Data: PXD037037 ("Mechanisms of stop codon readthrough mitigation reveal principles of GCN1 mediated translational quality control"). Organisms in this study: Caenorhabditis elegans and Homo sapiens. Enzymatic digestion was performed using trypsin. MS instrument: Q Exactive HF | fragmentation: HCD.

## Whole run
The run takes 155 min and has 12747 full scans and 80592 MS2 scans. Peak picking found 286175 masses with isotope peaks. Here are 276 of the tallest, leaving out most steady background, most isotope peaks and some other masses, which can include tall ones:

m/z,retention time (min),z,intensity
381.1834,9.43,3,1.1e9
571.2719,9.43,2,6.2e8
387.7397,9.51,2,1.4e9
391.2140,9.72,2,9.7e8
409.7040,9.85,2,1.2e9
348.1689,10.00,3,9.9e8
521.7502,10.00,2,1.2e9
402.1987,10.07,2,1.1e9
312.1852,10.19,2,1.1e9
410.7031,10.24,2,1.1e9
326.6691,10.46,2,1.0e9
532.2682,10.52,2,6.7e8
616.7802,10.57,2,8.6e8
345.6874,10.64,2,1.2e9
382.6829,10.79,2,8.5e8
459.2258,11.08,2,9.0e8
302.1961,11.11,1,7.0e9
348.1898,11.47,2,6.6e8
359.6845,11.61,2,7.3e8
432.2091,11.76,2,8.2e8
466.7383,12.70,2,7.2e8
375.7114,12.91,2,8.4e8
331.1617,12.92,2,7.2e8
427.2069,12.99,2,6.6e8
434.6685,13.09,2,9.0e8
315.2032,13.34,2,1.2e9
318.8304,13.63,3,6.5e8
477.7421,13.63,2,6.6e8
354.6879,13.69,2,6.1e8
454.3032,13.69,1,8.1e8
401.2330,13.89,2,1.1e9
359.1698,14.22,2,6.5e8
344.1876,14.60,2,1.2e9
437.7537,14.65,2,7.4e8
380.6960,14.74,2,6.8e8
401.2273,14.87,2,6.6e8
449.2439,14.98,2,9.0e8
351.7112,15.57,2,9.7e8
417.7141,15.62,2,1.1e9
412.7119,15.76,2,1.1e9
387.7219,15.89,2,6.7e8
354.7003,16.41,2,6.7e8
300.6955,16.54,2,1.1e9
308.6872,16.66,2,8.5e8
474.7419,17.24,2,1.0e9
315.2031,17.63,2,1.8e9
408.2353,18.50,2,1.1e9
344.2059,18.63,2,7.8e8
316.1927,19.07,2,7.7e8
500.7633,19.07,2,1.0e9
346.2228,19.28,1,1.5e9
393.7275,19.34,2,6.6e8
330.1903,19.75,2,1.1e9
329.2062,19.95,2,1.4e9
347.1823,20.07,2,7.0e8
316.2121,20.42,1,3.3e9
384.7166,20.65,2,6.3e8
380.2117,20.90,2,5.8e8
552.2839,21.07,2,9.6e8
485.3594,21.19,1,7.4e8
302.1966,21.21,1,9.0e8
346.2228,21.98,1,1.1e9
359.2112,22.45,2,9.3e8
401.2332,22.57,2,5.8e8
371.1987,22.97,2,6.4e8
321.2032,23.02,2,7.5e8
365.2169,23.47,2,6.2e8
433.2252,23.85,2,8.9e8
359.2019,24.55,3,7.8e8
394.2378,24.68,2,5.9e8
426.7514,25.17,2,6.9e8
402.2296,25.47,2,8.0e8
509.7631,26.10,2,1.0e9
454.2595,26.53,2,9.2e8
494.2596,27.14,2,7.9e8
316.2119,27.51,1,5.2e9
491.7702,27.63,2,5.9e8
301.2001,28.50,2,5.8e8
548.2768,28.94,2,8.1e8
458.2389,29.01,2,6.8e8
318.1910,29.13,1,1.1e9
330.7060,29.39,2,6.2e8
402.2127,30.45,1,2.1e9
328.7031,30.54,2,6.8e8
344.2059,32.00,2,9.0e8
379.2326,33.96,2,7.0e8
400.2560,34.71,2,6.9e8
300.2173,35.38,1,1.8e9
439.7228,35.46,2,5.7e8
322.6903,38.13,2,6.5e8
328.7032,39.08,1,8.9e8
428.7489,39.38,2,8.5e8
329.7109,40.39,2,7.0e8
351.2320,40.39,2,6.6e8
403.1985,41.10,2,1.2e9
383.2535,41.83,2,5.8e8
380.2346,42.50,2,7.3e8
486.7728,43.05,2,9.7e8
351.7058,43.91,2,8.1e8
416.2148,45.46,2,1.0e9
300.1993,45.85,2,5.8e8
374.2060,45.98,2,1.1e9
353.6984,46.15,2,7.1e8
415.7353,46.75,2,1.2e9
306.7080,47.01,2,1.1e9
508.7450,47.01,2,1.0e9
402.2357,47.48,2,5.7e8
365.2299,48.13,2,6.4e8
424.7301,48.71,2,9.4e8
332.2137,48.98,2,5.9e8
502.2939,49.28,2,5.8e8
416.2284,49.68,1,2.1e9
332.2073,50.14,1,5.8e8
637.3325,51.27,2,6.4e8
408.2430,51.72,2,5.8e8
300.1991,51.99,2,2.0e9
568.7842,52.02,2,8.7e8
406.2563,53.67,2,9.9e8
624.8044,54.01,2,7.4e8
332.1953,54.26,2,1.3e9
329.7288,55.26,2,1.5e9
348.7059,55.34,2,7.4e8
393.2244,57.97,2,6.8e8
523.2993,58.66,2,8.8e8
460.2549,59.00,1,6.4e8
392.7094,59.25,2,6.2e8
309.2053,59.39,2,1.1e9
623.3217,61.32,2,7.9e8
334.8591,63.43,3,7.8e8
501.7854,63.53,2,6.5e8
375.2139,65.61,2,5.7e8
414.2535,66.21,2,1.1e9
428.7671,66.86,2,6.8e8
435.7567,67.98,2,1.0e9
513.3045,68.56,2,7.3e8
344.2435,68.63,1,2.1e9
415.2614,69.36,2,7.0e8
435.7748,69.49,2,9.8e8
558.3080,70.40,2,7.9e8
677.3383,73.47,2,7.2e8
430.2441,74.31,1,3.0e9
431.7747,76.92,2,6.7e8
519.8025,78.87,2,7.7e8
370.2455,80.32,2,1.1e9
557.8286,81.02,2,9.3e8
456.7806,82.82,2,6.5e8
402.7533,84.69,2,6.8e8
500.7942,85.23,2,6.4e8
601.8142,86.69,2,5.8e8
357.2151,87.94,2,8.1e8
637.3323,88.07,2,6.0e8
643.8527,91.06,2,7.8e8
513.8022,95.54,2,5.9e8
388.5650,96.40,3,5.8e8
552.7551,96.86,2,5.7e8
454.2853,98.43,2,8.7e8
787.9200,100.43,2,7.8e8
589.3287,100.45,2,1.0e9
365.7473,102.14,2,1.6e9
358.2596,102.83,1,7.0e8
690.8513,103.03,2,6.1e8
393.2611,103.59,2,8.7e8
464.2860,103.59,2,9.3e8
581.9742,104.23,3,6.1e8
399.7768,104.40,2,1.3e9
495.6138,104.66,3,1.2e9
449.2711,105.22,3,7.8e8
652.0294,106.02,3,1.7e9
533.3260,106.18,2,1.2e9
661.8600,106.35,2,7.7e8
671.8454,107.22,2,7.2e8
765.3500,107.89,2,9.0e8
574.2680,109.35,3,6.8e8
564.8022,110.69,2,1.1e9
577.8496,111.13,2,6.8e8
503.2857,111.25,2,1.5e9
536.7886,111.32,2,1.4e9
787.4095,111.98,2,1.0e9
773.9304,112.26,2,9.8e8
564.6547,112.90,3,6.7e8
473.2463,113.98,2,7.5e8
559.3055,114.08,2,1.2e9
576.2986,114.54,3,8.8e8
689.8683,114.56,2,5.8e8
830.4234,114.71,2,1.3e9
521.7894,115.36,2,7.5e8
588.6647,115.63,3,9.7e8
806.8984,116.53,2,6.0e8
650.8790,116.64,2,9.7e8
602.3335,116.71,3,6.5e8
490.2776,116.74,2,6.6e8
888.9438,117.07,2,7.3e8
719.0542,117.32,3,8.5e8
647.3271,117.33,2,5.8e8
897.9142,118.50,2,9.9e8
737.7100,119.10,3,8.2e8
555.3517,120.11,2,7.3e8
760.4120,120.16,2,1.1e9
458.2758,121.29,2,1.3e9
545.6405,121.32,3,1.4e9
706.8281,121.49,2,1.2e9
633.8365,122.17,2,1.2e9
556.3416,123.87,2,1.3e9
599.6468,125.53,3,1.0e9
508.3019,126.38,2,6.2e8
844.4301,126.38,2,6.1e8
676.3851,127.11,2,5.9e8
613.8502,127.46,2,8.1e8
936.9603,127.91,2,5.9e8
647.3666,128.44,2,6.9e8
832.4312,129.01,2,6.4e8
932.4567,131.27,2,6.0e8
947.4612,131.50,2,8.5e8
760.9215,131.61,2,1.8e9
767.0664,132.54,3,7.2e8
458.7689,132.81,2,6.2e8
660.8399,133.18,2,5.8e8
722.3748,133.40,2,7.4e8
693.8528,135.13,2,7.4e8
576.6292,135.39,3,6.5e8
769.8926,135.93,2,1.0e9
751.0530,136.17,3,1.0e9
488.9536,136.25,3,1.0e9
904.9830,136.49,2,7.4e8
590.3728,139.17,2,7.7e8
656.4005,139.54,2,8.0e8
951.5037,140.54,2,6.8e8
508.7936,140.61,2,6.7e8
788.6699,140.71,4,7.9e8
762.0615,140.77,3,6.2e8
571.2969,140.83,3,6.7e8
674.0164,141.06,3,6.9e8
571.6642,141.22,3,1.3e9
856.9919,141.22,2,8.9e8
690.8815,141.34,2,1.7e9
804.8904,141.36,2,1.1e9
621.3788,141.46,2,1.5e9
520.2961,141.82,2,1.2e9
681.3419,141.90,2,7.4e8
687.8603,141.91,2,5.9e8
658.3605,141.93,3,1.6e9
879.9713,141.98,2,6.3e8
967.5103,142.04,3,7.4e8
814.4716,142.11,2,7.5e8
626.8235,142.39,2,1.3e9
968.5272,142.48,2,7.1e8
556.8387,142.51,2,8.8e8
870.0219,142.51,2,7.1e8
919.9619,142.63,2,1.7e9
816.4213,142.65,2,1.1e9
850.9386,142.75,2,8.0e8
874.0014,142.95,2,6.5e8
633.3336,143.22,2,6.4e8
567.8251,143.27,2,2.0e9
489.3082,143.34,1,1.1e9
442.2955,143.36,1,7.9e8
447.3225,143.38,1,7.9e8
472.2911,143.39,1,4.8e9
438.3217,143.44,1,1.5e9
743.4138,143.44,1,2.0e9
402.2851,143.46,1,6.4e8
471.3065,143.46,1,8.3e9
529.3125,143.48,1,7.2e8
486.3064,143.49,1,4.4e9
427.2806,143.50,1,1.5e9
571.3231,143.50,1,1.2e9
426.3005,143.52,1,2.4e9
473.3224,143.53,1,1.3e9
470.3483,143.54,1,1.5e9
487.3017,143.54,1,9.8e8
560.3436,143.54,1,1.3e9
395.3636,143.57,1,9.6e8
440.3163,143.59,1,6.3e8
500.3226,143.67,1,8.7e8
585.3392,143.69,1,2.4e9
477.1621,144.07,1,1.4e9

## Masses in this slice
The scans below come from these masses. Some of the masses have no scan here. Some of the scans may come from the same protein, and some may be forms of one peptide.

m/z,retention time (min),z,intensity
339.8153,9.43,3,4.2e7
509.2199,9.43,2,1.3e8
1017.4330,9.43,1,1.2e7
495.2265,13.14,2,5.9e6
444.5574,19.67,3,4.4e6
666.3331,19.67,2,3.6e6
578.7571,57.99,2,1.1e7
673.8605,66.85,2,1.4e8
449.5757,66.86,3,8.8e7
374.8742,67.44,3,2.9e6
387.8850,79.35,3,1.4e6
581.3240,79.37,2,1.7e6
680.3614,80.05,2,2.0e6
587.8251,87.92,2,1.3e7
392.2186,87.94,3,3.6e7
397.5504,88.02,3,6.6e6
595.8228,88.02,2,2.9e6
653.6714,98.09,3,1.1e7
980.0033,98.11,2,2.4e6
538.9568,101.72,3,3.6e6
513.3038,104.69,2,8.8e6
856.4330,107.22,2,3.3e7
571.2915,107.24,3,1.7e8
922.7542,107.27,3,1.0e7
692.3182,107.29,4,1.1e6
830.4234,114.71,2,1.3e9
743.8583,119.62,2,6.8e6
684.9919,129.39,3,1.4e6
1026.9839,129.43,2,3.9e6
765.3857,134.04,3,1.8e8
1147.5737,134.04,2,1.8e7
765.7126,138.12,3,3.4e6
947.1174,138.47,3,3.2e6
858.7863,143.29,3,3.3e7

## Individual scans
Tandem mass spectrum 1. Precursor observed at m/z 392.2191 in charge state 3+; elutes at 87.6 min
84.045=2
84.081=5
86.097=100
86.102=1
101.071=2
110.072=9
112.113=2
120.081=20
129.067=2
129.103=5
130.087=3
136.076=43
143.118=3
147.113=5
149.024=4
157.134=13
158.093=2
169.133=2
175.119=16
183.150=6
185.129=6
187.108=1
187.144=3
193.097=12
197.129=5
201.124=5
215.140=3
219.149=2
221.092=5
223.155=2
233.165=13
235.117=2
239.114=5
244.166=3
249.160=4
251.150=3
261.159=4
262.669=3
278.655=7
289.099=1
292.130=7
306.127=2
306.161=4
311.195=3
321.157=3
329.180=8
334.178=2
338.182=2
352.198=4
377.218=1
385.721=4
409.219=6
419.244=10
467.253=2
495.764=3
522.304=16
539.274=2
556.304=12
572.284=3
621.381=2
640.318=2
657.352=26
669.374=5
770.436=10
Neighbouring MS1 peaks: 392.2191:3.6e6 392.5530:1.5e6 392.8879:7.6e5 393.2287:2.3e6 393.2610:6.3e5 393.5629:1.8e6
Fragment annotation: 175.119 y1 +R, 306.161 y2 +M, 419.244 y3 +L, 556.304 y4 +H, 278.655 y4^2, 657.352 y5 +T, 329.180 y5^2, 770.436 y6 +I, 385.721 y6^2, 467.253 y7^2 +Y, 495.764 y8^2 +G, 185.129 b2 +IA, 158.093 y1-NH3, 539.274 y4-NH3, 157.134 a2, 101.071 int(AG-CO), 129.067 int(AG), 187.144 int(IT-CO), 193.097 int(GY-CO), 197.129 int(IT-H2O), 215.140 int(IT), 221.092 int(GY), 223.155 int(HL-CO), 239.114 int(TH), 251.150 int(HL), 292.130 int(AGY), 334.178 int(GYI), 352.198 int(ITH), 86.097 Imm-L/I, 110.072 Imm-H, 136.076 Imm-Y
Sequence: IAGYITHLMR - 99%

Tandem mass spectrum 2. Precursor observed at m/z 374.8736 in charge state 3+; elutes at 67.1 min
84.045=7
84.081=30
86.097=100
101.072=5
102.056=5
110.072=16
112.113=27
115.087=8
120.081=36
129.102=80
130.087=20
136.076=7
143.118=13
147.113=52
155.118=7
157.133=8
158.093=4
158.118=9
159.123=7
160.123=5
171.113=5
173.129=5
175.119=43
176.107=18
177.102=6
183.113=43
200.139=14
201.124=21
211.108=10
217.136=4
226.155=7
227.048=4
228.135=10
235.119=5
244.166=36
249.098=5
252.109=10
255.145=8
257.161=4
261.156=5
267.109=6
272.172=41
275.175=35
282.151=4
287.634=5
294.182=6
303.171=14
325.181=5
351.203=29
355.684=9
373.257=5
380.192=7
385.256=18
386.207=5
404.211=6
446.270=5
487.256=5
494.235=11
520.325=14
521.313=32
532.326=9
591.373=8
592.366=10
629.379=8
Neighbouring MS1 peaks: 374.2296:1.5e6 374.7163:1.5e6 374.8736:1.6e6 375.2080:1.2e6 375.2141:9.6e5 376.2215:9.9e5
Fragment annotation: 175.119 y1 +R, 272.172 y2 +P, 385.256 y3 +I, 532.326 y4 +F, 629.379 y5 +P, 380.192 b3 +LEH, 494.235 b4 +N, 158.093 y1-NH3, 255.145 y2-NH3, 287.634 b5-NH3^2, 84.045 Imm-E-H2O, 86.097 Imm-L/I, 102.056 Imm-E, 110.072 Imm-H, 120.081 Imm-F
Sequence: LEHNPFIPR - 99%

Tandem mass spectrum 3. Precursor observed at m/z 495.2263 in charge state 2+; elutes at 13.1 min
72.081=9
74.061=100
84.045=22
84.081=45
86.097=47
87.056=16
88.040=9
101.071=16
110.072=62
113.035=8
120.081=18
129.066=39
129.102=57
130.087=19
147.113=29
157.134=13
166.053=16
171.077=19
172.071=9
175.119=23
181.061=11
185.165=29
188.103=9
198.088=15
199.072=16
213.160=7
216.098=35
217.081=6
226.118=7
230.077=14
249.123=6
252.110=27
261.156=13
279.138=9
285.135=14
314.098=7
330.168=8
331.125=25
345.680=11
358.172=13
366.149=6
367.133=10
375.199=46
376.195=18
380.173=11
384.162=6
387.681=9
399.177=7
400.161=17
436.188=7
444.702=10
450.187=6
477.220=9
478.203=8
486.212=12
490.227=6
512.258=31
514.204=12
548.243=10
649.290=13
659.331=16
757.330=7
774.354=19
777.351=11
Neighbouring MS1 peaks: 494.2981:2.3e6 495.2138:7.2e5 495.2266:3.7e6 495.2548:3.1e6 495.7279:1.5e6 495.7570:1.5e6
Fragment annotation: 147.113 y1 +K, 261.156 y2 +N, 375.199 y3 +N, 512.258 y4 +H, 659.331 y5 +F, 330.168 y5^2, 774.354 y6 +D, 387.681 y6^2, 444.702 y7^2 +N, 216.098 b2 +TN, 331.125 b3 +D, 129.102 y1-H2O, 130.087 y1-NH3, 358.172 y3-NH3, 757.330 y6-NH3, 436.188 y7-NH3^2, 198.088 b2-H2O, 199.072 b2-NH3, 314.098 b3-NH3, 74.061 a1, 188.103 a2, 230.077 int(ND), 252.110 int(HN), 285.135 int(FH), 399.177 int(FHN), 400.161 int(DFH), 514.204 int(NDFH), 84.081 Imm-K-NH3, 87.056 Imm-N, 88.040 Imm-D, 110.072 Imm-H, 120.081 Imm-F
Sequence: TNDFHNNK - 99%

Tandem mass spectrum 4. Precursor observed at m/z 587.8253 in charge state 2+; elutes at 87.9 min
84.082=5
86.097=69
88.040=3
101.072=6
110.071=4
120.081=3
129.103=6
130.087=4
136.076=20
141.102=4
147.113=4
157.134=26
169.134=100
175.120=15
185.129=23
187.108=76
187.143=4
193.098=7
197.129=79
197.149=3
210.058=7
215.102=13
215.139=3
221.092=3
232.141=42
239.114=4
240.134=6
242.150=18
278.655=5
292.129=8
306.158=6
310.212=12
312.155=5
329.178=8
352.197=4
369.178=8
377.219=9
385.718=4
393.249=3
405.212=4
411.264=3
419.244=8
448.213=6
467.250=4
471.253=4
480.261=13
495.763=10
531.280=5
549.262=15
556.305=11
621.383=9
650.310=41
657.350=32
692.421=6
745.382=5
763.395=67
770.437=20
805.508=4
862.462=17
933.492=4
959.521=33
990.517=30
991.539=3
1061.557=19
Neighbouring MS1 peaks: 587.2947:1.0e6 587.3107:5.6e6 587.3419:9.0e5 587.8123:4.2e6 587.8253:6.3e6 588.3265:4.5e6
The same neutral mass as scan 1, in a different charge state and at about the same time. Recurring here: that scan's y3, y4, y5, y5^2, y6, y6^2, y7^2 and y8^2.
Fragment annotation: 175.120 y1 +R, 306.158 y2 +M, 419.244 y3 +L, 556.305 y4 +H, 657.350 y5 +T, 329.178 y5^2, 770.437 y6 +I, 385.718 y6^2, 933.492 y7 +Y, 467.250 y7^2, 990.517 y8 +G, 495.763 y8^2, 1061.557 y9 +A, 531.280 y9^2, 185.129 b2 +IA, 242.150 b3 +G, 405.212 b4 +Y, 157.134 a2, 377.219 a4, 292.129 int(AGY), 352.197 int(ITH), 86.097 Imm-L/I, 110.071 Imm-H, 136.076 Imm-Y
Sequence: IAGYITHLMR - 99%

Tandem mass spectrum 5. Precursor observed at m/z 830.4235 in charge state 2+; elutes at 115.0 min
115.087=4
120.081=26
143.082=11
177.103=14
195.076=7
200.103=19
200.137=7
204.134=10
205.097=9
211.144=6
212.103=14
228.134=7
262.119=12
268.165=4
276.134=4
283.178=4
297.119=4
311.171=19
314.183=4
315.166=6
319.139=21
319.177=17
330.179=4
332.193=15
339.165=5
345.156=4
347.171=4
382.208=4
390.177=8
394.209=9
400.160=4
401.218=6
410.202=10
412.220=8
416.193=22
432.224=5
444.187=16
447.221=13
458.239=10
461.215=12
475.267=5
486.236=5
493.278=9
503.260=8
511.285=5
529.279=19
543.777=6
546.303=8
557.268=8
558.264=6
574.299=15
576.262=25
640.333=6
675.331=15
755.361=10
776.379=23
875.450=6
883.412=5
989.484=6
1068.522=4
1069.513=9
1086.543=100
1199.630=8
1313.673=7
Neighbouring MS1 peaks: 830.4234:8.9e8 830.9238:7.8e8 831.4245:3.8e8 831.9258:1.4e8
Fragment annotation: 204.134 y2 +GK, 332.193 y3 +Q, 447.221 y4 +D, 576.262 y5 +E, 675.331 y6 +V, 776.379 y7 +T, 875.450 y8 +V, 989.484 y9 +N, 1086.543 y10 +P, 543.777 y10^2, 1199.630 y11 +L, 1313.673 y12 +N, 143.082 b2 +AA, 200.103 b3 +G, 347.171 b4 +F, 461.215 b5 +N, 574.299 b6 +L, 314.183 y3-H2O, 315.166 y3-NH3, 1069.513 y10-NH3, 444.187 b5-NH3, 557.268 b6-NH3, 115.087 a2, 319.177 a4, 546.303 a6, 177.103 int(GF-CO), 200.137 int(NL-CO), 205.097 int(GF), 211.144 int(LP), 212.103 int(PN), 228.134 int(NL), 262.119 int(FN), 276.134 int(AGF), 311.171 int(PNV), 319.139 int(GFN), 390.177 int(AGFN), 412.220 int(PNVT), 432.224 int(GFNL), 511.285 int(PNVTV), 640.333 int(PNVTVE), 120.081 Imm-F
Sequence: AAGFNLPNVTVEDQGK - 99%

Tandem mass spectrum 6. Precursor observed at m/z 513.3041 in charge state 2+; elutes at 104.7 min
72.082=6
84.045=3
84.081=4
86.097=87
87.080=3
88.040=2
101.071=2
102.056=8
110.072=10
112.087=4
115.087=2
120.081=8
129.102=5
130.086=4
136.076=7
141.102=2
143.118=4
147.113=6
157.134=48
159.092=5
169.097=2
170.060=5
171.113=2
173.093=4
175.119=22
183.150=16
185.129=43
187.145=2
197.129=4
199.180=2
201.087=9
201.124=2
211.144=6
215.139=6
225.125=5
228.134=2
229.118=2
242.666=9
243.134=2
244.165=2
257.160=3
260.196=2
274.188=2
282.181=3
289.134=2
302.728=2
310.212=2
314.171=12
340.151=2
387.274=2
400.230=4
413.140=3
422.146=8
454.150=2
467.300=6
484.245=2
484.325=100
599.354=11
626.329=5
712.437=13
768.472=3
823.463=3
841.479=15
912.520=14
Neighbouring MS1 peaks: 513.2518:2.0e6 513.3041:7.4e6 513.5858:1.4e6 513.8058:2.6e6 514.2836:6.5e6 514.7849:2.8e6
Fragment annotation: 175.119 y1 +R, 274.188 y2 +V, 387.274 y3 +L, 484.325 y4 +P, 242.666 y4^2, 599.354 y5 +D, 712.437 y6 +L, 841.479 y7 +E, 912.520 y8 +A, 185.129 b2 +LA, 314.171 b3 +E, 257.160 y2-NH3, 467.300 y4-NH3, 823.463 y7-H2O, 157.134 a2, 173.093 int(AE-CO), 183.150 int(PL-CO), 201.087 int(AE), 201.124 int(LD-CO), 211.144 int(PL), 215.139 int(EL-CO), 225.125 int(EL-H2O), 229.118 int(LD), 243.134 int(EL), 310.212 int(PLV), 72.082 Imm-V, 84.045 Imm-E-H2O, 86.097 Imm-L/I, 88.040 Imm-D, 102.056 Imm-E, 112.087 Imm-R-NH3
Sequence: LAELDPLVR - 99%

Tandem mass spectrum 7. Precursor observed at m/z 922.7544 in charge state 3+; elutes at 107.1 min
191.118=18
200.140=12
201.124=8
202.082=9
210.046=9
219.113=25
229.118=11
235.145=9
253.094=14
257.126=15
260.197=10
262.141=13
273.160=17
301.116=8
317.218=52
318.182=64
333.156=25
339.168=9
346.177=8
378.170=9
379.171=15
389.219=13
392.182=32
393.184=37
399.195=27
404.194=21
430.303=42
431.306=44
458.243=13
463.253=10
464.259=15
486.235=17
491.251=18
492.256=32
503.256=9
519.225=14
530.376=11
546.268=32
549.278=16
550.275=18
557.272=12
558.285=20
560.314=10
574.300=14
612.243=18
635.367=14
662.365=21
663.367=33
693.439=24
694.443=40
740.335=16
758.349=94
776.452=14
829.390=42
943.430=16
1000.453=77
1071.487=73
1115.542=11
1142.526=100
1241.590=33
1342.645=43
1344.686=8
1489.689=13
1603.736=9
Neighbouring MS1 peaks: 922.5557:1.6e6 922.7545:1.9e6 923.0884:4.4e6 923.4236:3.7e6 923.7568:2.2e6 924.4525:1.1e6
Fragment annotation: 262.141 y2 +DK, 399.195 y3 +H, 546.268 y4 +F, 758.349 y6 +PD, 829.390 y7 +A, 943.430 y8 +N, 1000.453 y9 +G, 1071.487 y10 +A, 1142.526 y11 +A, 1241.590 y12 +V, 1342.645 y13 +T, 1603.736 y15 +NF, 318.182 b3 +AVF, 389.219 b4 +A, 503.256 b5 +N, 574.300 b6 +A, 740.335 y6-H2O, 486.235 b5-NH3, 557.272 b6-NH3, 191.118 int(FA-CO), 201.124 int(TV), 202.082 int(NS), 219.113 int(FA), 253.094 int(HD), 257.126 int(ANA), 301.116 int(NAD), 333.156 int(FAN), 404.194 int(FANA), 612.243 int(PDFHD)
Sequence: AVFANADGENSSNFTVAAGNAPDFHDK - 98%

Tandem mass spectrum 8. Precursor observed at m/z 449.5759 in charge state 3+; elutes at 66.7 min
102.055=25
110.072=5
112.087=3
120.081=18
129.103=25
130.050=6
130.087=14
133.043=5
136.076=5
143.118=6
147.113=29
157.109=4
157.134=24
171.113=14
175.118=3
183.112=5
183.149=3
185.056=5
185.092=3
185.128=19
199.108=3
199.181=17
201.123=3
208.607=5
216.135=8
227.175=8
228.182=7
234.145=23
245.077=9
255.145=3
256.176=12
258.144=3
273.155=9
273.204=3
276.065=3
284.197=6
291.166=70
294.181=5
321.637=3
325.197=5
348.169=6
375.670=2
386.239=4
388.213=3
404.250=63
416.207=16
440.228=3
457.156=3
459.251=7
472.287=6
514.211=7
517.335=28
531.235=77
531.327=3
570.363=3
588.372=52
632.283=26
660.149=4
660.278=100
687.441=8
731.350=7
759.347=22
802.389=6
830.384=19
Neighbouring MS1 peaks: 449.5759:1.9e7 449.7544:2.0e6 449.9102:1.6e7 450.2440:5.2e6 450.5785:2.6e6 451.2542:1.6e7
Fragment annotation: 147.113 y1 +K, 234.145 y2 +S, 291.166 y3 +G, 404.250 y4 +I, 517.335 y5 +I, 588.372 y6 +A, 687.441 y7 +V, 256.176 b2 +RV, 416.207 b3 +C(cam), 208.607 b3^2, 531.235 b4 +D, 660.278 b5 +E, 759.347 b6 +V, 830.384 b7 +A, 129.103 y1-H2O, 130.087 y1-NH3, 216.135 y2-H2O, 273.155 y3-H2O, 386.239 y4-H2O, 570.363 y6-H2O, 120.081 b2-NH3^2, 514.211 b4-NH3, 321.637 b5-H2O^2, 228.182 a2, 388.213 a3, 632.283 a5, 731.350 a6, 802.389 a7, 143.118 int(VA-CO), 157.134 int(AI-CO), 171.113 int(VA), 185.128 int(AI), 199.181 int(II-CO), 227.175 int(II), 245.077 int(DE), 258.144 int(IGS), 276.065 int(C(cam)D), 284.197 int(VAI), 102.055 Imm-E, 112.087 Imm-R-NH3, 133.043 Imm-C(cam)
Sequence: RVC(cam)DEVAIIGSK - 99%

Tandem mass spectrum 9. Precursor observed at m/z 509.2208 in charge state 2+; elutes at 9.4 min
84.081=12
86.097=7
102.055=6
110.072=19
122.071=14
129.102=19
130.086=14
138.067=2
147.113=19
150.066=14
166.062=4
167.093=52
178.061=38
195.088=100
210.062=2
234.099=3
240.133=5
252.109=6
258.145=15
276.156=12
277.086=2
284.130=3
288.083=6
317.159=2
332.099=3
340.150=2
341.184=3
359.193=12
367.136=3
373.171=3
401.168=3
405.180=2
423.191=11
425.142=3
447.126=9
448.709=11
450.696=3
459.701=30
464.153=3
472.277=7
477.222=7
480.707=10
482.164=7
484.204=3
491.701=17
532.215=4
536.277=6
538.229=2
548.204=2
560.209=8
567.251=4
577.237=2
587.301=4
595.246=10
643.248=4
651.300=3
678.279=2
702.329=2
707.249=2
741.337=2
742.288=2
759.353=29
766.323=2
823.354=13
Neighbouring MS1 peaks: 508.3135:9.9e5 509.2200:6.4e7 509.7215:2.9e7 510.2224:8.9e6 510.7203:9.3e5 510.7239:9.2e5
Fragment annotation: 147.113 y1 +K, 276.156 y2 +E, 423.191 y3 +M(ox), 536.277 y4 +I, 651.300 y5 +D, 766.323 y6 +D, 823.354 y7 +G, 480.707 y8^2 +H, 195.088 b2 +GH, 252.109 b3 +G, 367.136 b4 +D, 482.164 b5 +D, 595.246 b6 +I, 742.288 b7 +M(ox), 129.102 y1-H2O, 130.086 y1-NH3, 258.145 y2-H2O, 359.193 y3-CH4SO, 405.180 y3-H2O, 472.277 y4-CH4SO, 587.301 y5-CH4SO, 702.329 y6-CH4SO, 759.353 y7-CH4SO, 448.709 y8-CH4SO^2, 234.099 b3-H2O, 464.153 b5-H2O, 577.237 b6-H2O, 678.279 b7-CH4SO, 167.093 a2, 567.251 a6, 477.222 parent-CH4SO^2, 277.086 int(M(ox)E), 288.083 int(GDD), 401.168 int(GDDI), 425.142 int(HGDD), 84.081 Imm-K-NH3, 86.097 Imm-L/I, 102.055 Imm-E, 110.072 Imm-H
Sequence: GHGDDIM(ox)EK - 99%

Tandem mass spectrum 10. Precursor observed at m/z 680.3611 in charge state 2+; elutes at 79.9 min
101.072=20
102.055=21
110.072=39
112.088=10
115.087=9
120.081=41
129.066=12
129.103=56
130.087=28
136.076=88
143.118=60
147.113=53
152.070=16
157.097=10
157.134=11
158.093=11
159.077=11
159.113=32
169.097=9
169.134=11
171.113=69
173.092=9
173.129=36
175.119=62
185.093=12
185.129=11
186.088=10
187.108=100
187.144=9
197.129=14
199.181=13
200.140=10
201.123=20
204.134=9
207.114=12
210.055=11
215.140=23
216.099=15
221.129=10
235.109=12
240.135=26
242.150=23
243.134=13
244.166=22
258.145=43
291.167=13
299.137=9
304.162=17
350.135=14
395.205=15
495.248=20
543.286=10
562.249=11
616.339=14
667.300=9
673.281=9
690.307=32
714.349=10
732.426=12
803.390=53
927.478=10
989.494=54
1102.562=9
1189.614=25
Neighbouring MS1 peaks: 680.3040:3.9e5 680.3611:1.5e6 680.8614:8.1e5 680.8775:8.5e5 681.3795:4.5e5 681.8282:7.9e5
Fragment annotation: 175.119 y1 +R, 304.162 y2 +E, 562.249 y4 +EE, 690.307 y5 +Q, 803.390 y6 +L, 989.494 y7 +K(cm), 495.248 y7^2, 1189.614 y9 +SI, 171.113 b2 +GI, 258.145 b3 +S, 158.093 y1-NH3, 673.281 y5-NH3, 240.135 b3-H2O, 143.118 a2, 101.072 Imm-Q, 102.055 Imm-E, 112.088 Imm-R-NH3
Sequence: GISIK(cm)LQEEER - 75%; or something unlisted - 25%

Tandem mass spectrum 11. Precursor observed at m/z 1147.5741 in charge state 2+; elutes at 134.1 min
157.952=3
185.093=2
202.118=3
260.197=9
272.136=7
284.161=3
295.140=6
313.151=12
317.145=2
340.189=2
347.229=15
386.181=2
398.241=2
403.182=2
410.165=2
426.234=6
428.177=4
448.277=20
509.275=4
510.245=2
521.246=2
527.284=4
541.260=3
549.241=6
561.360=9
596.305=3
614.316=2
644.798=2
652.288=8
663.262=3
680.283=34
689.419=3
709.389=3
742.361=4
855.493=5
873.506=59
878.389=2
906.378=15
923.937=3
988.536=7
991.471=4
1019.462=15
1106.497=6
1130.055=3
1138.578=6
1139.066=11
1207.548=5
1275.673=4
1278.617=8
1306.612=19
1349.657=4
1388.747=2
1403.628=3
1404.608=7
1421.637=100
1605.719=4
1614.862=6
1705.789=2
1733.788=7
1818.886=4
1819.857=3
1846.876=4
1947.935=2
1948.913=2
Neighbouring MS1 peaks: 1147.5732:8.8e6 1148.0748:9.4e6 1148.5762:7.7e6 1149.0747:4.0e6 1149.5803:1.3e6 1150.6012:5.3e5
Fragment annotation: 260.197 y2 +IK, 347.229 y3 +S, 448.277 y4 +T, 561.360 y5 +L, 689.419 y6 +Q, 873.506 y8 +PS, 988.536 y9 +D, 1275.673 y12 +STV, 1614.862 y15 +PEI, 272.136 b2 +RD, 386.181 b3 +N, 549.241 b4 +Y, 680.283 b5 +M, 906.378 b7 +PE, 1019.462 b8 +I, 1106.497 b9 +S, 1207.548 b10 +T, 1306.612 b11 +V, 1421.637 b12 +D, 1605.719 b14 +PS, 1733.788 b15 +Q, 1846.876 b16 +L, 923.937 b16^2, 855.493 y8-H2O, 663.262 b5-NH3, 644.798 b11-H2O^2, 1403.628 b12-H2O, 1404.608 b12-NH3, 521.246 a4, 652.288 a5, 878.389 a7, 991.471 a8, 1278.617 a11, 1705.789 a15, 1139.066 parent-NH3^2, 185.093 int(PS), 295.140 int(PSQ-H2O), 313.151 int(PSQ), 340.189 int(PEI), 403.182 int(STVD), 426.234 int(PSQL), 428.177 int(DPSQ), 527.284 int(PSQLT), 614.316 int(PSQLTS)
Sequence: RDNYMPEISTVDPSQLTSIK - 99%

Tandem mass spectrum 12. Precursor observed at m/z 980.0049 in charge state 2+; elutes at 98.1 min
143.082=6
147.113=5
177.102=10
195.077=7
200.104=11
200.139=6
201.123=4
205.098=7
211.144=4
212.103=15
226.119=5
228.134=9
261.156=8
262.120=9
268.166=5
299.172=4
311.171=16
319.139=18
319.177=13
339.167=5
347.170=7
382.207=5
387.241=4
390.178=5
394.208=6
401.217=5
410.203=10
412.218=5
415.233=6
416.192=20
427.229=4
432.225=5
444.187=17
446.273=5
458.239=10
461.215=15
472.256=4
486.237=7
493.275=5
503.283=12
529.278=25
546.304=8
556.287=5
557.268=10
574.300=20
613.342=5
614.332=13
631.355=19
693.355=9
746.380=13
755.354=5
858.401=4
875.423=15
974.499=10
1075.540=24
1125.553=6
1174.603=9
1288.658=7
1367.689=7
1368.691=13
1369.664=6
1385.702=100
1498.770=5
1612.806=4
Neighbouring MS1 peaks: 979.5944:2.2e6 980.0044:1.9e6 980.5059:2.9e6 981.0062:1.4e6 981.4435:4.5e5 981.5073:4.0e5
Against scan 5, this peptide measures about 299.16 Da heavier. Shared peaks include scan 5's b2, b3, b4, b5 and b6. Shifted by that mass: scan 5's y3 to 631.355 (y5 here), y4 to 746.380 (y6 here), y5 to 875.423 (y7 here), y6 to 974.499 (y8 here), y7 to 1075.540 (y9 here).
Fragment annotation: 147.113 y1 +K, 261.156 y2 +N, 446.273 y3 +K(cam), 631.355 y5 +QG, 746.380 y6 +D, 875.423 y7 +E, 974.499 y8 +V, 1075.540 y9 +T, 1174.603 y10 +V, 1288.658 y11 +N, 1385.702 y12 +P, 693.355 y12^2, 143.082 b2 +AA, 200.104 b3 +G, 347.170 b4 +F, 461.215 b5 +N, 574.300 b6 +L, 614.332 y5-NH3, 858.401 y7-NH3, 1367.689 y12-H2O, 444.187 b5-NH3, 556.287 b6-H2O, 557.268 b6-NH3, 319.177 a4, 546.304 a6, 177.102 int(GF-CO), 200.139 int(NL-CO), 201.123 int(VT), 205.098 int(GF), 211.144 int(LP), 212.103 int(PN), 228.134 int(NL), 262.120 int(FN), 311.171 int(PNV), 319.139 int(GFN), 390.178 int(AGFN), 412.218 int(PNVT), 432.225 int(GFNL), 472.256 int(FNLP)
Sequence: AAGFNLPNVTVEDQGK(cam)NK - 70%; or something unlisted - 30%

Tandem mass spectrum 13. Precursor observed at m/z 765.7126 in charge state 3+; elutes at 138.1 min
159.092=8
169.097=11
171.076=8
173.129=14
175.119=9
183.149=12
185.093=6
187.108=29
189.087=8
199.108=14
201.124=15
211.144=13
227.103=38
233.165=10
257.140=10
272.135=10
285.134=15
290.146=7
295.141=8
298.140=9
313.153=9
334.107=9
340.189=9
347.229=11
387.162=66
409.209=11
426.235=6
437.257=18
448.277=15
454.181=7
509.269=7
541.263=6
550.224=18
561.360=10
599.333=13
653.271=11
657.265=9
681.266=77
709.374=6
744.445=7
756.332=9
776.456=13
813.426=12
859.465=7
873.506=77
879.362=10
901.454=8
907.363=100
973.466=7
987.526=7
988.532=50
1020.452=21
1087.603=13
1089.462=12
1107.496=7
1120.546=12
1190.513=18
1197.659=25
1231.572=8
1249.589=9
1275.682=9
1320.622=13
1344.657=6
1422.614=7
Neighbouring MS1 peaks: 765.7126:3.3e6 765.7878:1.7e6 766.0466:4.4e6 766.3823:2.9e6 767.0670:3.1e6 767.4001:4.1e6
Relative to scan 11, the neutral mass is about 0.98 Da heavier. Recurring here: scan 11's b2, y3, y4, y5, y8, y9 and y12. Shifted by that mass: that scan's b3 to 387.162, b4 to 550.224, b5 to 681.266, b7 to 907.363, b8 to 1020.452.
Fragment annotation: 347.229 y3 +SIK, 448.277 y4 +T, 561.360 y5 +L, 776.456 y7 +SQ, 873.506 y8 +P, 437.257 y8^2, 988.532 y9 +D, 1087.603 y10 +V, 1275.682 y12 +ST, 272.135 b2 +RD, 387.162 b3 +N(deam), 550.224 b4 +Y, 681.266 b5 +M, 907.363 b7 +PE, 454.181 b7^2, 1020.452 b8 +I, 1422.614 b12, 1089.462 b9-H2O, 1190.513 b10-H2O, 653.271 a5, 879.362 a7, 171.076 int(ST-H2O), 173.129 int(IS-CO), 185.093 int(PS), 189.087 int(ST), 199.108 int(PE-CO), 201.124 int(IS), 227.103 int(PE), 295.141 int(PSQ-H2O), 313.153 int(PSQ), 340.189 int(PEI), 426.235 int(PSQL)
Sequence: RDN(deam)YMPEISTVDPSQLTSIK - 99%

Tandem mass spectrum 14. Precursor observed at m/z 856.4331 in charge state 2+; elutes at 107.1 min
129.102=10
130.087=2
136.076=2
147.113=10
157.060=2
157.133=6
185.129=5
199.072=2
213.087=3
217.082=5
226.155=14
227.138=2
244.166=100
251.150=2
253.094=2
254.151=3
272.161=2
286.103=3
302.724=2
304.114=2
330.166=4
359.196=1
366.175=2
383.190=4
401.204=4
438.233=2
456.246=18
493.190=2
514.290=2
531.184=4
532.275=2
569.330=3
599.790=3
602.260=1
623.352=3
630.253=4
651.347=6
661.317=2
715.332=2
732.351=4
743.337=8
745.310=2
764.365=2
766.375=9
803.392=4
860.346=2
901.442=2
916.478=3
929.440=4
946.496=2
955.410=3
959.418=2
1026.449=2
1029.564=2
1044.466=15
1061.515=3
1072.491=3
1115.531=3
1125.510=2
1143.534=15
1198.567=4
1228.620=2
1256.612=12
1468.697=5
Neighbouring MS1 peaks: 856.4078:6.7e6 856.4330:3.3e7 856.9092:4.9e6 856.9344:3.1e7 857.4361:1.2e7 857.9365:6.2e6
Fragment annotation: 147.113 y1 +K, 244.166 y2 +P, 359.196 y3 +D, 456.246 y4 +P, 569.330 y5 +I, 946.496 y8 +YDV, 1061.515 y9 +D, 1198.567 y10 +H, 599.790 y10^2, 764.365 y13^2 +SEL, 185.129 b2 +AL, 272.161 b3 +S, 401.204 b4 +E, 514.290 b5 +L, 651.347 b6 +H, 766.375 b7 +D, 929.440 b8 +Y, 1044.466 b9 +D, 1143.534 b10 +V, 1256.612 b11 +I, 1468.697 b13 +PD, 129.102 y1-H2O, 130.087 y1-NH3, 226.155 y2-H2O, 227.138 y2-NH3, 438.233 y4-H2O, 254.151 b3-H2O, 383.190 b4-H2O, 1026.449 b9-H2O, 157.133 a2, 623.352 a6, 901.442 a8, 1115.531 a10, 1228.620 a11, 199.072 int(SE-H2O), 213.087 int(PD), 217.082 int(SE), 251.150 int(LH), 253.094 int(HD), 330.166 int(LSE), 366.175 int(LHD), 493.190 int(DYDV), 531.184 int(HDYD), 136.076 Imm-Y
Sequence: ALSELHDYDVIPDPK - 99%

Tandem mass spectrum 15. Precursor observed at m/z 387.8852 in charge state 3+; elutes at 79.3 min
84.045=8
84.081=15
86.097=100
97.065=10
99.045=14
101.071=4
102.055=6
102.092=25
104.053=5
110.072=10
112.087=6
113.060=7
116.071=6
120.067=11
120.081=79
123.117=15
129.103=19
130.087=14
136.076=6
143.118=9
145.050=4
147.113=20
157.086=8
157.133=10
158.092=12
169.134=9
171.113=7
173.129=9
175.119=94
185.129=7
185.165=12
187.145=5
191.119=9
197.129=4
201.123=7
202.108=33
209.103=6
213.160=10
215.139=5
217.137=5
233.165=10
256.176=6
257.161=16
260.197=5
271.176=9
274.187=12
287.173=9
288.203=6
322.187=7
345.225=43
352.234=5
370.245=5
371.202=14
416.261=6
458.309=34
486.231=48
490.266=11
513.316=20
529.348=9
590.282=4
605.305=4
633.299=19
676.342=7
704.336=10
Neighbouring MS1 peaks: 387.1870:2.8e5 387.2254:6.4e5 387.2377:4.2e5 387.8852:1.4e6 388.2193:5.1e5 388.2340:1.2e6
Fragment annotation: 175.119 y1 +R, 274.187 y2 +V, 345.225 y3 +A, 458.309 y4 +L, 529.348 y5 +A, 256.176 b2 +RV, 371.202 b3 +N(deam), 486.231 b4 +D, 633.299 b5 +F, 704.336 b6 +A, 158.092 y1-NH3, 257.161 y2-NH3, 120.081 b2-NH3^2, 605.305 a5, 676.342 a6, 143.118 int(AV-CO), 157.133 int(AL-CO), 171.113 int(AV), 185.129 int(AL), 86.097 Imm-L/I, 112.087 Imm-R-NH3
Sequence: RVN(deam)DFALAVR - 90%

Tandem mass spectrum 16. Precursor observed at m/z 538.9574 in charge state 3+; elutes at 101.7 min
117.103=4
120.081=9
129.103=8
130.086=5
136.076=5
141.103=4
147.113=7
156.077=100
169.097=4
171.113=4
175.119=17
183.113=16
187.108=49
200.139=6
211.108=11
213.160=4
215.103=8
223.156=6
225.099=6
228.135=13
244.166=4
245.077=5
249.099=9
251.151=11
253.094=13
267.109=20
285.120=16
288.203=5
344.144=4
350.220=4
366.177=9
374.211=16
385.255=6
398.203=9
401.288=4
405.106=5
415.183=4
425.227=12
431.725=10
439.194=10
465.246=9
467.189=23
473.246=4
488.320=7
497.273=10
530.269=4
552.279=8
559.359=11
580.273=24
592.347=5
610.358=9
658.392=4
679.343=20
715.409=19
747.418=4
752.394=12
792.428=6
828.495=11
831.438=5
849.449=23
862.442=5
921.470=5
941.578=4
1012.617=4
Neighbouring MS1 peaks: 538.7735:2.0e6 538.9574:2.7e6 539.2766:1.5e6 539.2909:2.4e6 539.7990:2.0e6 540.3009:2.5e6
Fragment annotation: 175.119 y1 +R, 288.203 y2 +L, 385.255 y3 +P, 658.392 y5 +SK(cm), 715.409 y6 +G, 828.495 y7 +I, 941.578 y8 +I, 1012.617 y9 +A
Sequence: VC(cam)DEVAIIGSK(cm)PLR - 40%; or something unlisted - 60%

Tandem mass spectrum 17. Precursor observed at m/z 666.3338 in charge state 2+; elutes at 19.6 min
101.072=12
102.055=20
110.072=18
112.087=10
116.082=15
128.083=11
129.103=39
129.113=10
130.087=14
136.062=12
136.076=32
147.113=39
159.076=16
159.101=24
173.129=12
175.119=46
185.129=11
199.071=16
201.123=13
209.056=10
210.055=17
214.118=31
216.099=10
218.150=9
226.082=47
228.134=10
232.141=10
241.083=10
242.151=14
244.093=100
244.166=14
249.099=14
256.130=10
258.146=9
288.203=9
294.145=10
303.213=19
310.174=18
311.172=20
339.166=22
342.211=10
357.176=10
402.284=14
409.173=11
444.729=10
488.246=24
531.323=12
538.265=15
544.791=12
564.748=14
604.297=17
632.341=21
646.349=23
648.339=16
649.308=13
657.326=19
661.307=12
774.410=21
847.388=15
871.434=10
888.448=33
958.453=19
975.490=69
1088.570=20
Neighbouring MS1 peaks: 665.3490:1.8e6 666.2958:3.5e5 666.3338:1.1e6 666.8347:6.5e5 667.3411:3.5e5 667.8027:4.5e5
Fragment annotation: 147.113 y1 +K, 303.213 y2 +R, 402.284 y3 +V, 531.323 y4 +E, 646.349 y5 +D, 774.410 y6 +Q, 888.448 y7 +N, 444.729 y7^2, 975.490 y8 +S, 488.246 y8^2, 1088.570 y9 +L, 544.791 y9^2, 244.093 b2 +EN, 357.176 b3 +L, 129.103 y1-H2O, 130.087 y1-NH3, 871.434 y7-NH3, 958.453 y8-NH3, 226.082 b2-H2O, 339.166 b3-H2O, 102.055 a1, 216.099 a2, 657.326 parent-H2O^2, 173.129 int(LS-CO), 201.123 int(LS), 228.134 int(NL), 101.072 Imm-Q, 112.087 Imm-R-NH3, 129.113 Imm-R
Sequence: ENLSNQDEVRK - 99%

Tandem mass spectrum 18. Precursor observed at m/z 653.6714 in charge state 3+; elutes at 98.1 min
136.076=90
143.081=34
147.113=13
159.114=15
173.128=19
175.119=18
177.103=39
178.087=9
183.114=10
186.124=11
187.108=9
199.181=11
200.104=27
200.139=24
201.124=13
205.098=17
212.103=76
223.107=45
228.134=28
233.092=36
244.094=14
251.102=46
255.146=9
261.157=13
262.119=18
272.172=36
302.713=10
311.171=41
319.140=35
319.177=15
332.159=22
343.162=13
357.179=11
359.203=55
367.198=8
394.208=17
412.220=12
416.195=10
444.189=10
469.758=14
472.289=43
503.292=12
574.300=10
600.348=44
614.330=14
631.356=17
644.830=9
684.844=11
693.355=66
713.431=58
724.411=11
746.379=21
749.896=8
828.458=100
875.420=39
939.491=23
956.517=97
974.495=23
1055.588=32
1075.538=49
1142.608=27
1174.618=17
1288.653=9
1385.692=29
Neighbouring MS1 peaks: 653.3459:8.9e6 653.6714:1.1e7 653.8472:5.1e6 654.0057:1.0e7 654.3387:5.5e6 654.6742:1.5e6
Against scan 5, this peptide measures about 299.16 Da heavier. Shared peaks include that scan's b2, b3 and b6. Shifted by that mass: that scan's y2 to 503.292 (y4 here), y3 to 631.356 (y5 here), y4 to 746.379 (y6 here), y5 to 875.420 (y7 here), y6 to 974.495 (y8 here).
Fragment annotation: 147.113 y1 +K, 261.157 y2 +N, 503.292 y4 +GK(cam), 631.356 y5 +Q, 746.379 y6 +D, 875.420 y7 +E, 974.495 y8 +V, 1075.538 y9 +T, 1174.618 y10 +V, 1288.653 y11 +N, 644.830 y11^2, 1385.692 y12 +P, 693.355 y12^2, 749.896 y13^2 +L, 143.081 b2 +AA, 200.104 b3 +G, 574.300 b6 +FNL, 614.330 y5-NH3, 684.844 y12-NH3^2, 444.189 b5-NH3, 311.171 int(PNV), 319.140 int(GFN), 412.220 int(PNVT)
Sequence: AAGFNLPNVTVEDQGK(cam)NK - 70%; or something unlisted - 30%

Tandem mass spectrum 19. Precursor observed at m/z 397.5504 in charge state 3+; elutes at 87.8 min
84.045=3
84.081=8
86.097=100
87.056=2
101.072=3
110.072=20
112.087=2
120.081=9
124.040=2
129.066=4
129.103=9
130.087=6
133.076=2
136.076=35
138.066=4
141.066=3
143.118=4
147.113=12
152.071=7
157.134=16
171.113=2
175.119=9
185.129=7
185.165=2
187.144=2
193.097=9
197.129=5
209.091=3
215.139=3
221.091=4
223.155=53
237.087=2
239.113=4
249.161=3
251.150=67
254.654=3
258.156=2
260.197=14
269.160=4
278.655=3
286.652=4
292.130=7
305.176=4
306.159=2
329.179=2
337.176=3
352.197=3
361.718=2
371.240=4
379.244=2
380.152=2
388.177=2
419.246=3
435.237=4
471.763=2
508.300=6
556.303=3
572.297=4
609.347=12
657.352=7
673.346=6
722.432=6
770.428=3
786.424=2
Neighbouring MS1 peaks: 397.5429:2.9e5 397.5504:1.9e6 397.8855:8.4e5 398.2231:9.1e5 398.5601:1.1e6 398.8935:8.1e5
Compared with scan 4, the neutral mass is about 15.99 Da heavier. The peaks in common include scan 4's b2 and y1. Moved by the same mass, divided by the ion's charge: scan 4's y3 to 435.237, y4 to 572.297, y5 to 673.346, y5^2 to 337.176, y6 to 786.424.
Fragment annotation: 175.119 y1 +R, 435.237 y3 +LM(ox), 572.297 y4 +H, 286.652 y4^2, 673.346 y5 +T, 337.176 y5^2, 786.424 y6 +I, 185.129 b2 +IA, 258.156 y2-CH4SO, 371.240 y3-CH4SO, 508.300 y4-CH4SO, 254.654 y4-CH4SO^2, 609.347 y5-CH4SO, 305.176 y5-CH4SO^2, 722.432 y6-CH4SO, 157.134 a2, 292.130 int(AGY), 352.197 int(ITH), 86.097 Imm-L/I, 110.072 Imm-H, 112.087 Imm-R-NH3, 136.076 Imm-Y
Sequence: IAGYITHLM(ox)R - 99%

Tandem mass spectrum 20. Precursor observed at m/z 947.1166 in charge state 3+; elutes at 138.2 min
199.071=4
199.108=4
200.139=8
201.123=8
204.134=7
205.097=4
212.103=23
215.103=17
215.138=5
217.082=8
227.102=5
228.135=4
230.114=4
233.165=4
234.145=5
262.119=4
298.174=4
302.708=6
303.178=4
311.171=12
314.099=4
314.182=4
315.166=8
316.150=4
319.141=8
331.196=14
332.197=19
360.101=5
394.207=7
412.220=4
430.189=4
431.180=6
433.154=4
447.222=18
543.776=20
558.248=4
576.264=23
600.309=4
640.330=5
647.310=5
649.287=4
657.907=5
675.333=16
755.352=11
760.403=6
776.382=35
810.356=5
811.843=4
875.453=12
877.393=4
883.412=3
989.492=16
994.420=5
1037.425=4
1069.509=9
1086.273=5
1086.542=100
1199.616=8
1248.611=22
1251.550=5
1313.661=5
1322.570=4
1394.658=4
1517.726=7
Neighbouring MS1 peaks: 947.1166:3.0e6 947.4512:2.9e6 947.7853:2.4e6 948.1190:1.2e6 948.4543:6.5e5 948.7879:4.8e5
Relative to scan 5, the neutral mass is about 1179.50 Da heavier. The peaks in common include that scan's y6, y7, y8, y9, y10, y10^2, y11 and y12. Moved by the same mass: that scan's b2 to 1322.570 (b12 here).
Fragment annotation: 204.134 y2 +GK, 332.197 y3 +Q, 447.222 y4 +D, 576.264 y5 +E, 675.333 y6 +V, 776.382 y7 +T, 875.453 y8 +V, 989.492 y9 +N, 1086.542 y10 +P, 543.776 y10^2, 1199.616 y11 +L, 600.309 y11^2, 1313.661 y12 +N, 215.103 b2 +VD, 316.150 b3 +T, 431.180 b4 +D, 994.420 b9, 1251.550 b11 +K(cm)A, 1322.570 b12 +A, 877.393 b16^2, 314.182 y3-H2O, 315.166 y3-NH3, 430.189 y4-NH3, 558.248 y5-H2O, 1069.509 y10-NH3, 811.843 b15-H2O^2, 199.071 int(DT-H2O), 200.139 int(NL-CO), 201.123 int(VT), 205.097 int(GF), 212.103 int(PN), 217.082 int(DT), 228.135 int(NL), 262.119 int(FN), 311.171 int(PNV), 319.141 int(GFN), 412.220 int(PNVT), 433.154 int(DTDT), 640.330 int(PNVTVE)
Sequence: VDTDTSDM(ox)LK(cm)AAGFNLPNVTVEDQGK - 70%; or something unlisted - 30%

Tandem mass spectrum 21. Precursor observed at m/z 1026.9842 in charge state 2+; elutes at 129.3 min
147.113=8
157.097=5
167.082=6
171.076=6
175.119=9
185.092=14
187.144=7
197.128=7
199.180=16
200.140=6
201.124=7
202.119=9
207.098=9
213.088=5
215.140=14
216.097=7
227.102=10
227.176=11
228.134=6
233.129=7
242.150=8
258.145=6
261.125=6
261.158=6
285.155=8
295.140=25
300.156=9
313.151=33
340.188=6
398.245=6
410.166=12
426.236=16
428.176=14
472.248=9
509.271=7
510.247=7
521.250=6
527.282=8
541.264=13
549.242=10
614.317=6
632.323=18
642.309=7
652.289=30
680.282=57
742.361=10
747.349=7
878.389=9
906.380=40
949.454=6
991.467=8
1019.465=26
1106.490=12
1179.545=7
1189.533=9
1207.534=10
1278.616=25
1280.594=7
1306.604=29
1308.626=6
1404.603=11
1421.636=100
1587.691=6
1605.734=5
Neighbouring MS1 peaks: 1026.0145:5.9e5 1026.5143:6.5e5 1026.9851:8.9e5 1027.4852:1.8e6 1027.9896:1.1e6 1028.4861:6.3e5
Relative to scan 11, the neutral mass is about 241.18 Da lighter. The peaks in common include scan 11's b5, b7, b8, b9, b10, b11, b12 and b14. Shifted by that mass: scan 11's y4 to 207.098 (y2 here), y8 to 632.323 (y6 here), y9 to 747.349 (y7 here).
Fragment annotation: 207.098 y2 +TS, 632.323 y6, 747.349 y7 +D, 549.242 b4, 680.282 b5 +M, 906.380 b7 +PE, 1019.465 b8 +I, 1106.490 b9 +S, 1207.534 b10 +T, 1306.604 b11 +V, 1421.636 b12 +D, 1605.734 b14 +PS, 614.317 y6-H2O, 1189.533 b10-H2O, 1404.603 b12-NH3, 1587.691 b14-H2O, 521.250 a4, 652.289 a5, 991.467 a8, 1179.545 a10, 1278.616 a11, 157.097 int(PS-CO), 167.082 int(PS-H2O), 185.092 int(PS), 187.144 int(LT-CO), 197.128 int(LT-H2O), 201.124 int(IS), 213.088 int(DP), 215.140 int(LT), 216.097 int(SQ), 227.102 int(PE), 242.150 int(QL), 295.140 int(PSQ-H2O), 313.151 int(PSQ), 340.188 int(PEI), 426.236 int(PSQL), 428.176 int(DPSQ), 527.282 int(PSQLT)
Sequence: RDNYMPEISTVDPSQLTS - 99%

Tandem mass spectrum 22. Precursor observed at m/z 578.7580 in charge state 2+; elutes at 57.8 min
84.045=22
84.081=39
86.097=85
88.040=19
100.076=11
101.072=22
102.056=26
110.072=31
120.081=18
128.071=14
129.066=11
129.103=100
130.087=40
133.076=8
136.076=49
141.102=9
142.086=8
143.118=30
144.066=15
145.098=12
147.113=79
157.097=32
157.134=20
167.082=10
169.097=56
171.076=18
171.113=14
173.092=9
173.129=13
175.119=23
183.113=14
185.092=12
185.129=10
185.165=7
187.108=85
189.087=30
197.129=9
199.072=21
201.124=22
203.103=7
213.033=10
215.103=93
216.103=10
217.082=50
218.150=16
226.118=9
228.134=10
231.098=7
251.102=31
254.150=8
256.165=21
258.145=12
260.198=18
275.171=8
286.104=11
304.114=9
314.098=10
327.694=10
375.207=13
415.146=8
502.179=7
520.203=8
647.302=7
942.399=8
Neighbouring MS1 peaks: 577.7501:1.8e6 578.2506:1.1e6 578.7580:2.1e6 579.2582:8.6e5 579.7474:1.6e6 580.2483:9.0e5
Fragment annotation: 147.113 y1 +K, 260.198 y2 +L, 942.399 y8, 215.103 b2 +VD, 129.103 y1-H2O, 130.087 y1-NH3, 187.108 a2, 286.104 int(DTS-H2O), 304.114 int(DTS), 84.081 Imm-K-NH3, 86.097 Imm-L/I, 88.040 Imm-D
Sequence: VDTDTSDM(diox)LK - 25%; or something unlisted - 75%

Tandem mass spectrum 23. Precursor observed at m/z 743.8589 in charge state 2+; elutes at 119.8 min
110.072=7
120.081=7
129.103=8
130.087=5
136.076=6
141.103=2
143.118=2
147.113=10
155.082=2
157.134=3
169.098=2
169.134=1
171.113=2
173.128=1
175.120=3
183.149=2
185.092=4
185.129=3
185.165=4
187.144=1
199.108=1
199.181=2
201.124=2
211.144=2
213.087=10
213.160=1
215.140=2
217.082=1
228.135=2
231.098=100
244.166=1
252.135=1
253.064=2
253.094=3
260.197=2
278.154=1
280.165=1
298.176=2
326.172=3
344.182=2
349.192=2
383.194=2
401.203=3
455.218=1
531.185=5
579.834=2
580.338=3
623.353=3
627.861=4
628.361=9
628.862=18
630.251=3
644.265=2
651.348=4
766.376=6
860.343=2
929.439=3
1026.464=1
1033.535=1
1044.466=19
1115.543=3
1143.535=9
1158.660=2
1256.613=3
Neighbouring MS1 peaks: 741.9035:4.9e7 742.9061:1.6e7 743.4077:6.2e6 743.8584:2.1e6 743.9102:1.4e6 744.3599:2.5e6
Compared with scan 14, this peptide measures about 225.15 Da lighter. Shared peaks include that scan's b2, b4, b6, b7, b8, b9, b10 and b11. Shifted by that mass: that scan's y4 to 231.098 (y2 here), y5 to 344.182 (y3 here).
Fragment annotation: 231.098 y2 +PD, 344.182 y3 +I, 185.129 b2 +AL, 401.203 b4 +SE, 651.348 b6 +LH, 766.376 b7 +D, 929.439 b8 +Y, 1044.466 b9 +D, 1143.535 b10 +V, 1256.613 b11 +I, 213.087 y2-H2O, 326.172 y3-H2O, 383.194 b4-H2O, 1026.464 b9-H2O, 157.134 a2, 244.166 a3, 623.353 a6, 1115.543 a10, 173.128 int(LS-CO), 183.149 int(IP-CO), 185.165 int(VI-CO), 201.124 int(LS), 211.144 int(IP), 213.160 int(VI), 217.082 int(SE), 253.094 int(HD), 531.185 int(HDYD), 110.072 Imm-H, 136.076 Imm-Y
Sequence: ALSELHDYDVIPD - 99%

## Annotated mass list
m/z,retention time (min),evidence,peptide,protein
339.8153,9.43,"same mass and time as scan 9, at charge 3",GHGDDIM(ox)EK,cox-5A
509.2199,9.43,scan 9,GHGDDIM(ox)EK,cox-5A
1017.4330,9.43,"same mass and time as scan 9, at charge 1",GHGDDIM(ox)EK,cox-5A
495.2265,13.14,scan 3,TNDFHNNK,rps-17
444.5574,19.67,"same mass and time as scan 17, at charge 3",ENLSNQDEVRK,DNA polymerase V (Q21210)
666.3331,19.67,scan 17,ENLSNQDEVRK,DNA polymerase V (Q21210)
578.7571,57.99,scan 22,VDTDTSDM(diox)LK (only a guess),"rps-17, if the peptide is right"
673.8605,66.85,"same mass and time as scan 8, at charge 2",RVC(cam)DEVAIIGSK,rps-17
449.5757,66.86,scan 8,RVC(cam)DEVAIIGSK,rps-17
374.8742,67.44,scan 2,LEHNPFIPR,rsu-1
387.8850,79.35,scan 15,RVN(deam)DFALAVR,cox-5A
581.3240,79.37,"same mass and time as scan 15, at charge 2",RVN(deam)DFALAVR,cox-5A
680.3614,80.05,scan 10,GISIK(cm)LQEEER (uncertain),"rps-17 (or a close relative), if the peptide is right"
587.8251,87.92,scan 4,IAGYITHLMR,rps-17
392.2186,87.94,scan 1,IAGYITHLMR,rps-17
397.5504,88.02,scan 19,IAGYITHLM(ox)R,rps-17
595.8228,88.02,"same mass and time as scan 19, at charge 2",IAGYITHLM(ox)R,rps-17
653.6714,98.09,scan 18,AAGFNLPNVTVEDQGK(cam)NK (uncertain),"rps-17, if the peptide is right"
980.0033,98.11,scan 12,AAGFNLPNVTVEDQGK(cam)NK (uncertain),"rps-17, if the peptide is right"
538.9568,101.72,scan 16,VC(cam)DEVAIIGSK(cm)PLR (only a guess),"rps-17, if the peptide is right"
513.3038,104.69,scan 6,LAELDPLVR,DNA polymerase V (Q21210)
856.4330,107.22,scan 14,ALSELHDYDVIPDPK,cox-5A
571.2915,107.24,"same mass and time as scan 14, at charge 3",ALSELHDYDVIPDPK,cox-5A
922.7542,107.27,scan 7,AVFANADGENSSNFTVAAGNAPDFHDK,zig-12
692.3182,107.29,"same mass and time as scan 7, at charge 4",AVFANADGENSSNFTVAAGNAPDFHDK,zig-12
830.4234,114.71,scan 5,AAGFNLPNVTVEDQGK,rps-17
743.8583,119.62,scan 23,ALSELHDYDVIPD,cox-5A
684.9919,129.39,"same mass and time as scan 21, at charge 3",RDNYMPEISTVDPSQLTS,rps-17
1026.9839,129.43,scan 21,RDNYMPEISTVDPSQLTS,rps-17
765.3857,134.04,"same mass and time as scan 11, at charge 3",RDNYMPEISTVDPSQLTSIK,rps-17
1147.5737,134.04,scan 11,RDNYMPEISTVDPSQLTSIK,rps-17
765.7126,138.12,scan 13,RDN(deam)YMPEISTVDPSQLTSIK,rps-17
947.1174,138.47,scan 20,VDTDTSDM(ox)LK(cm)AAGFNLPNVTVEDQGK (uncertain),"rps-17, if the peptide is right"
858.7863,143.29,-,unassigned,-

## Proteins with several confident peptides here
- Scans 1, 3, 4, 5, 8, 11, 13, 19 and 21: 6 peptides of Small ribosomal subunit protein eS17 (rps-17, O01692). These scans cover residues 25-44, 50-59, 81-100 and 111-126 of its 130 residues. Scans 10, 12, 16, 18, 20 and 22 may belong here too.
- Scans 6 and 17: 2 peptides of DNA polymerase V (CELE_K04C2.2, Q21210). These scans cover residues 14-22 and 382-392 of its 990 residues.
- Scans 9, 14, 15 and 23: 4 peptides of Cytochrome c oxidase subunit 5A, mitochondrial (cox-5A, P55954). These scans cover residues 30-38, 65-79 and 90-99 of its 174 residues.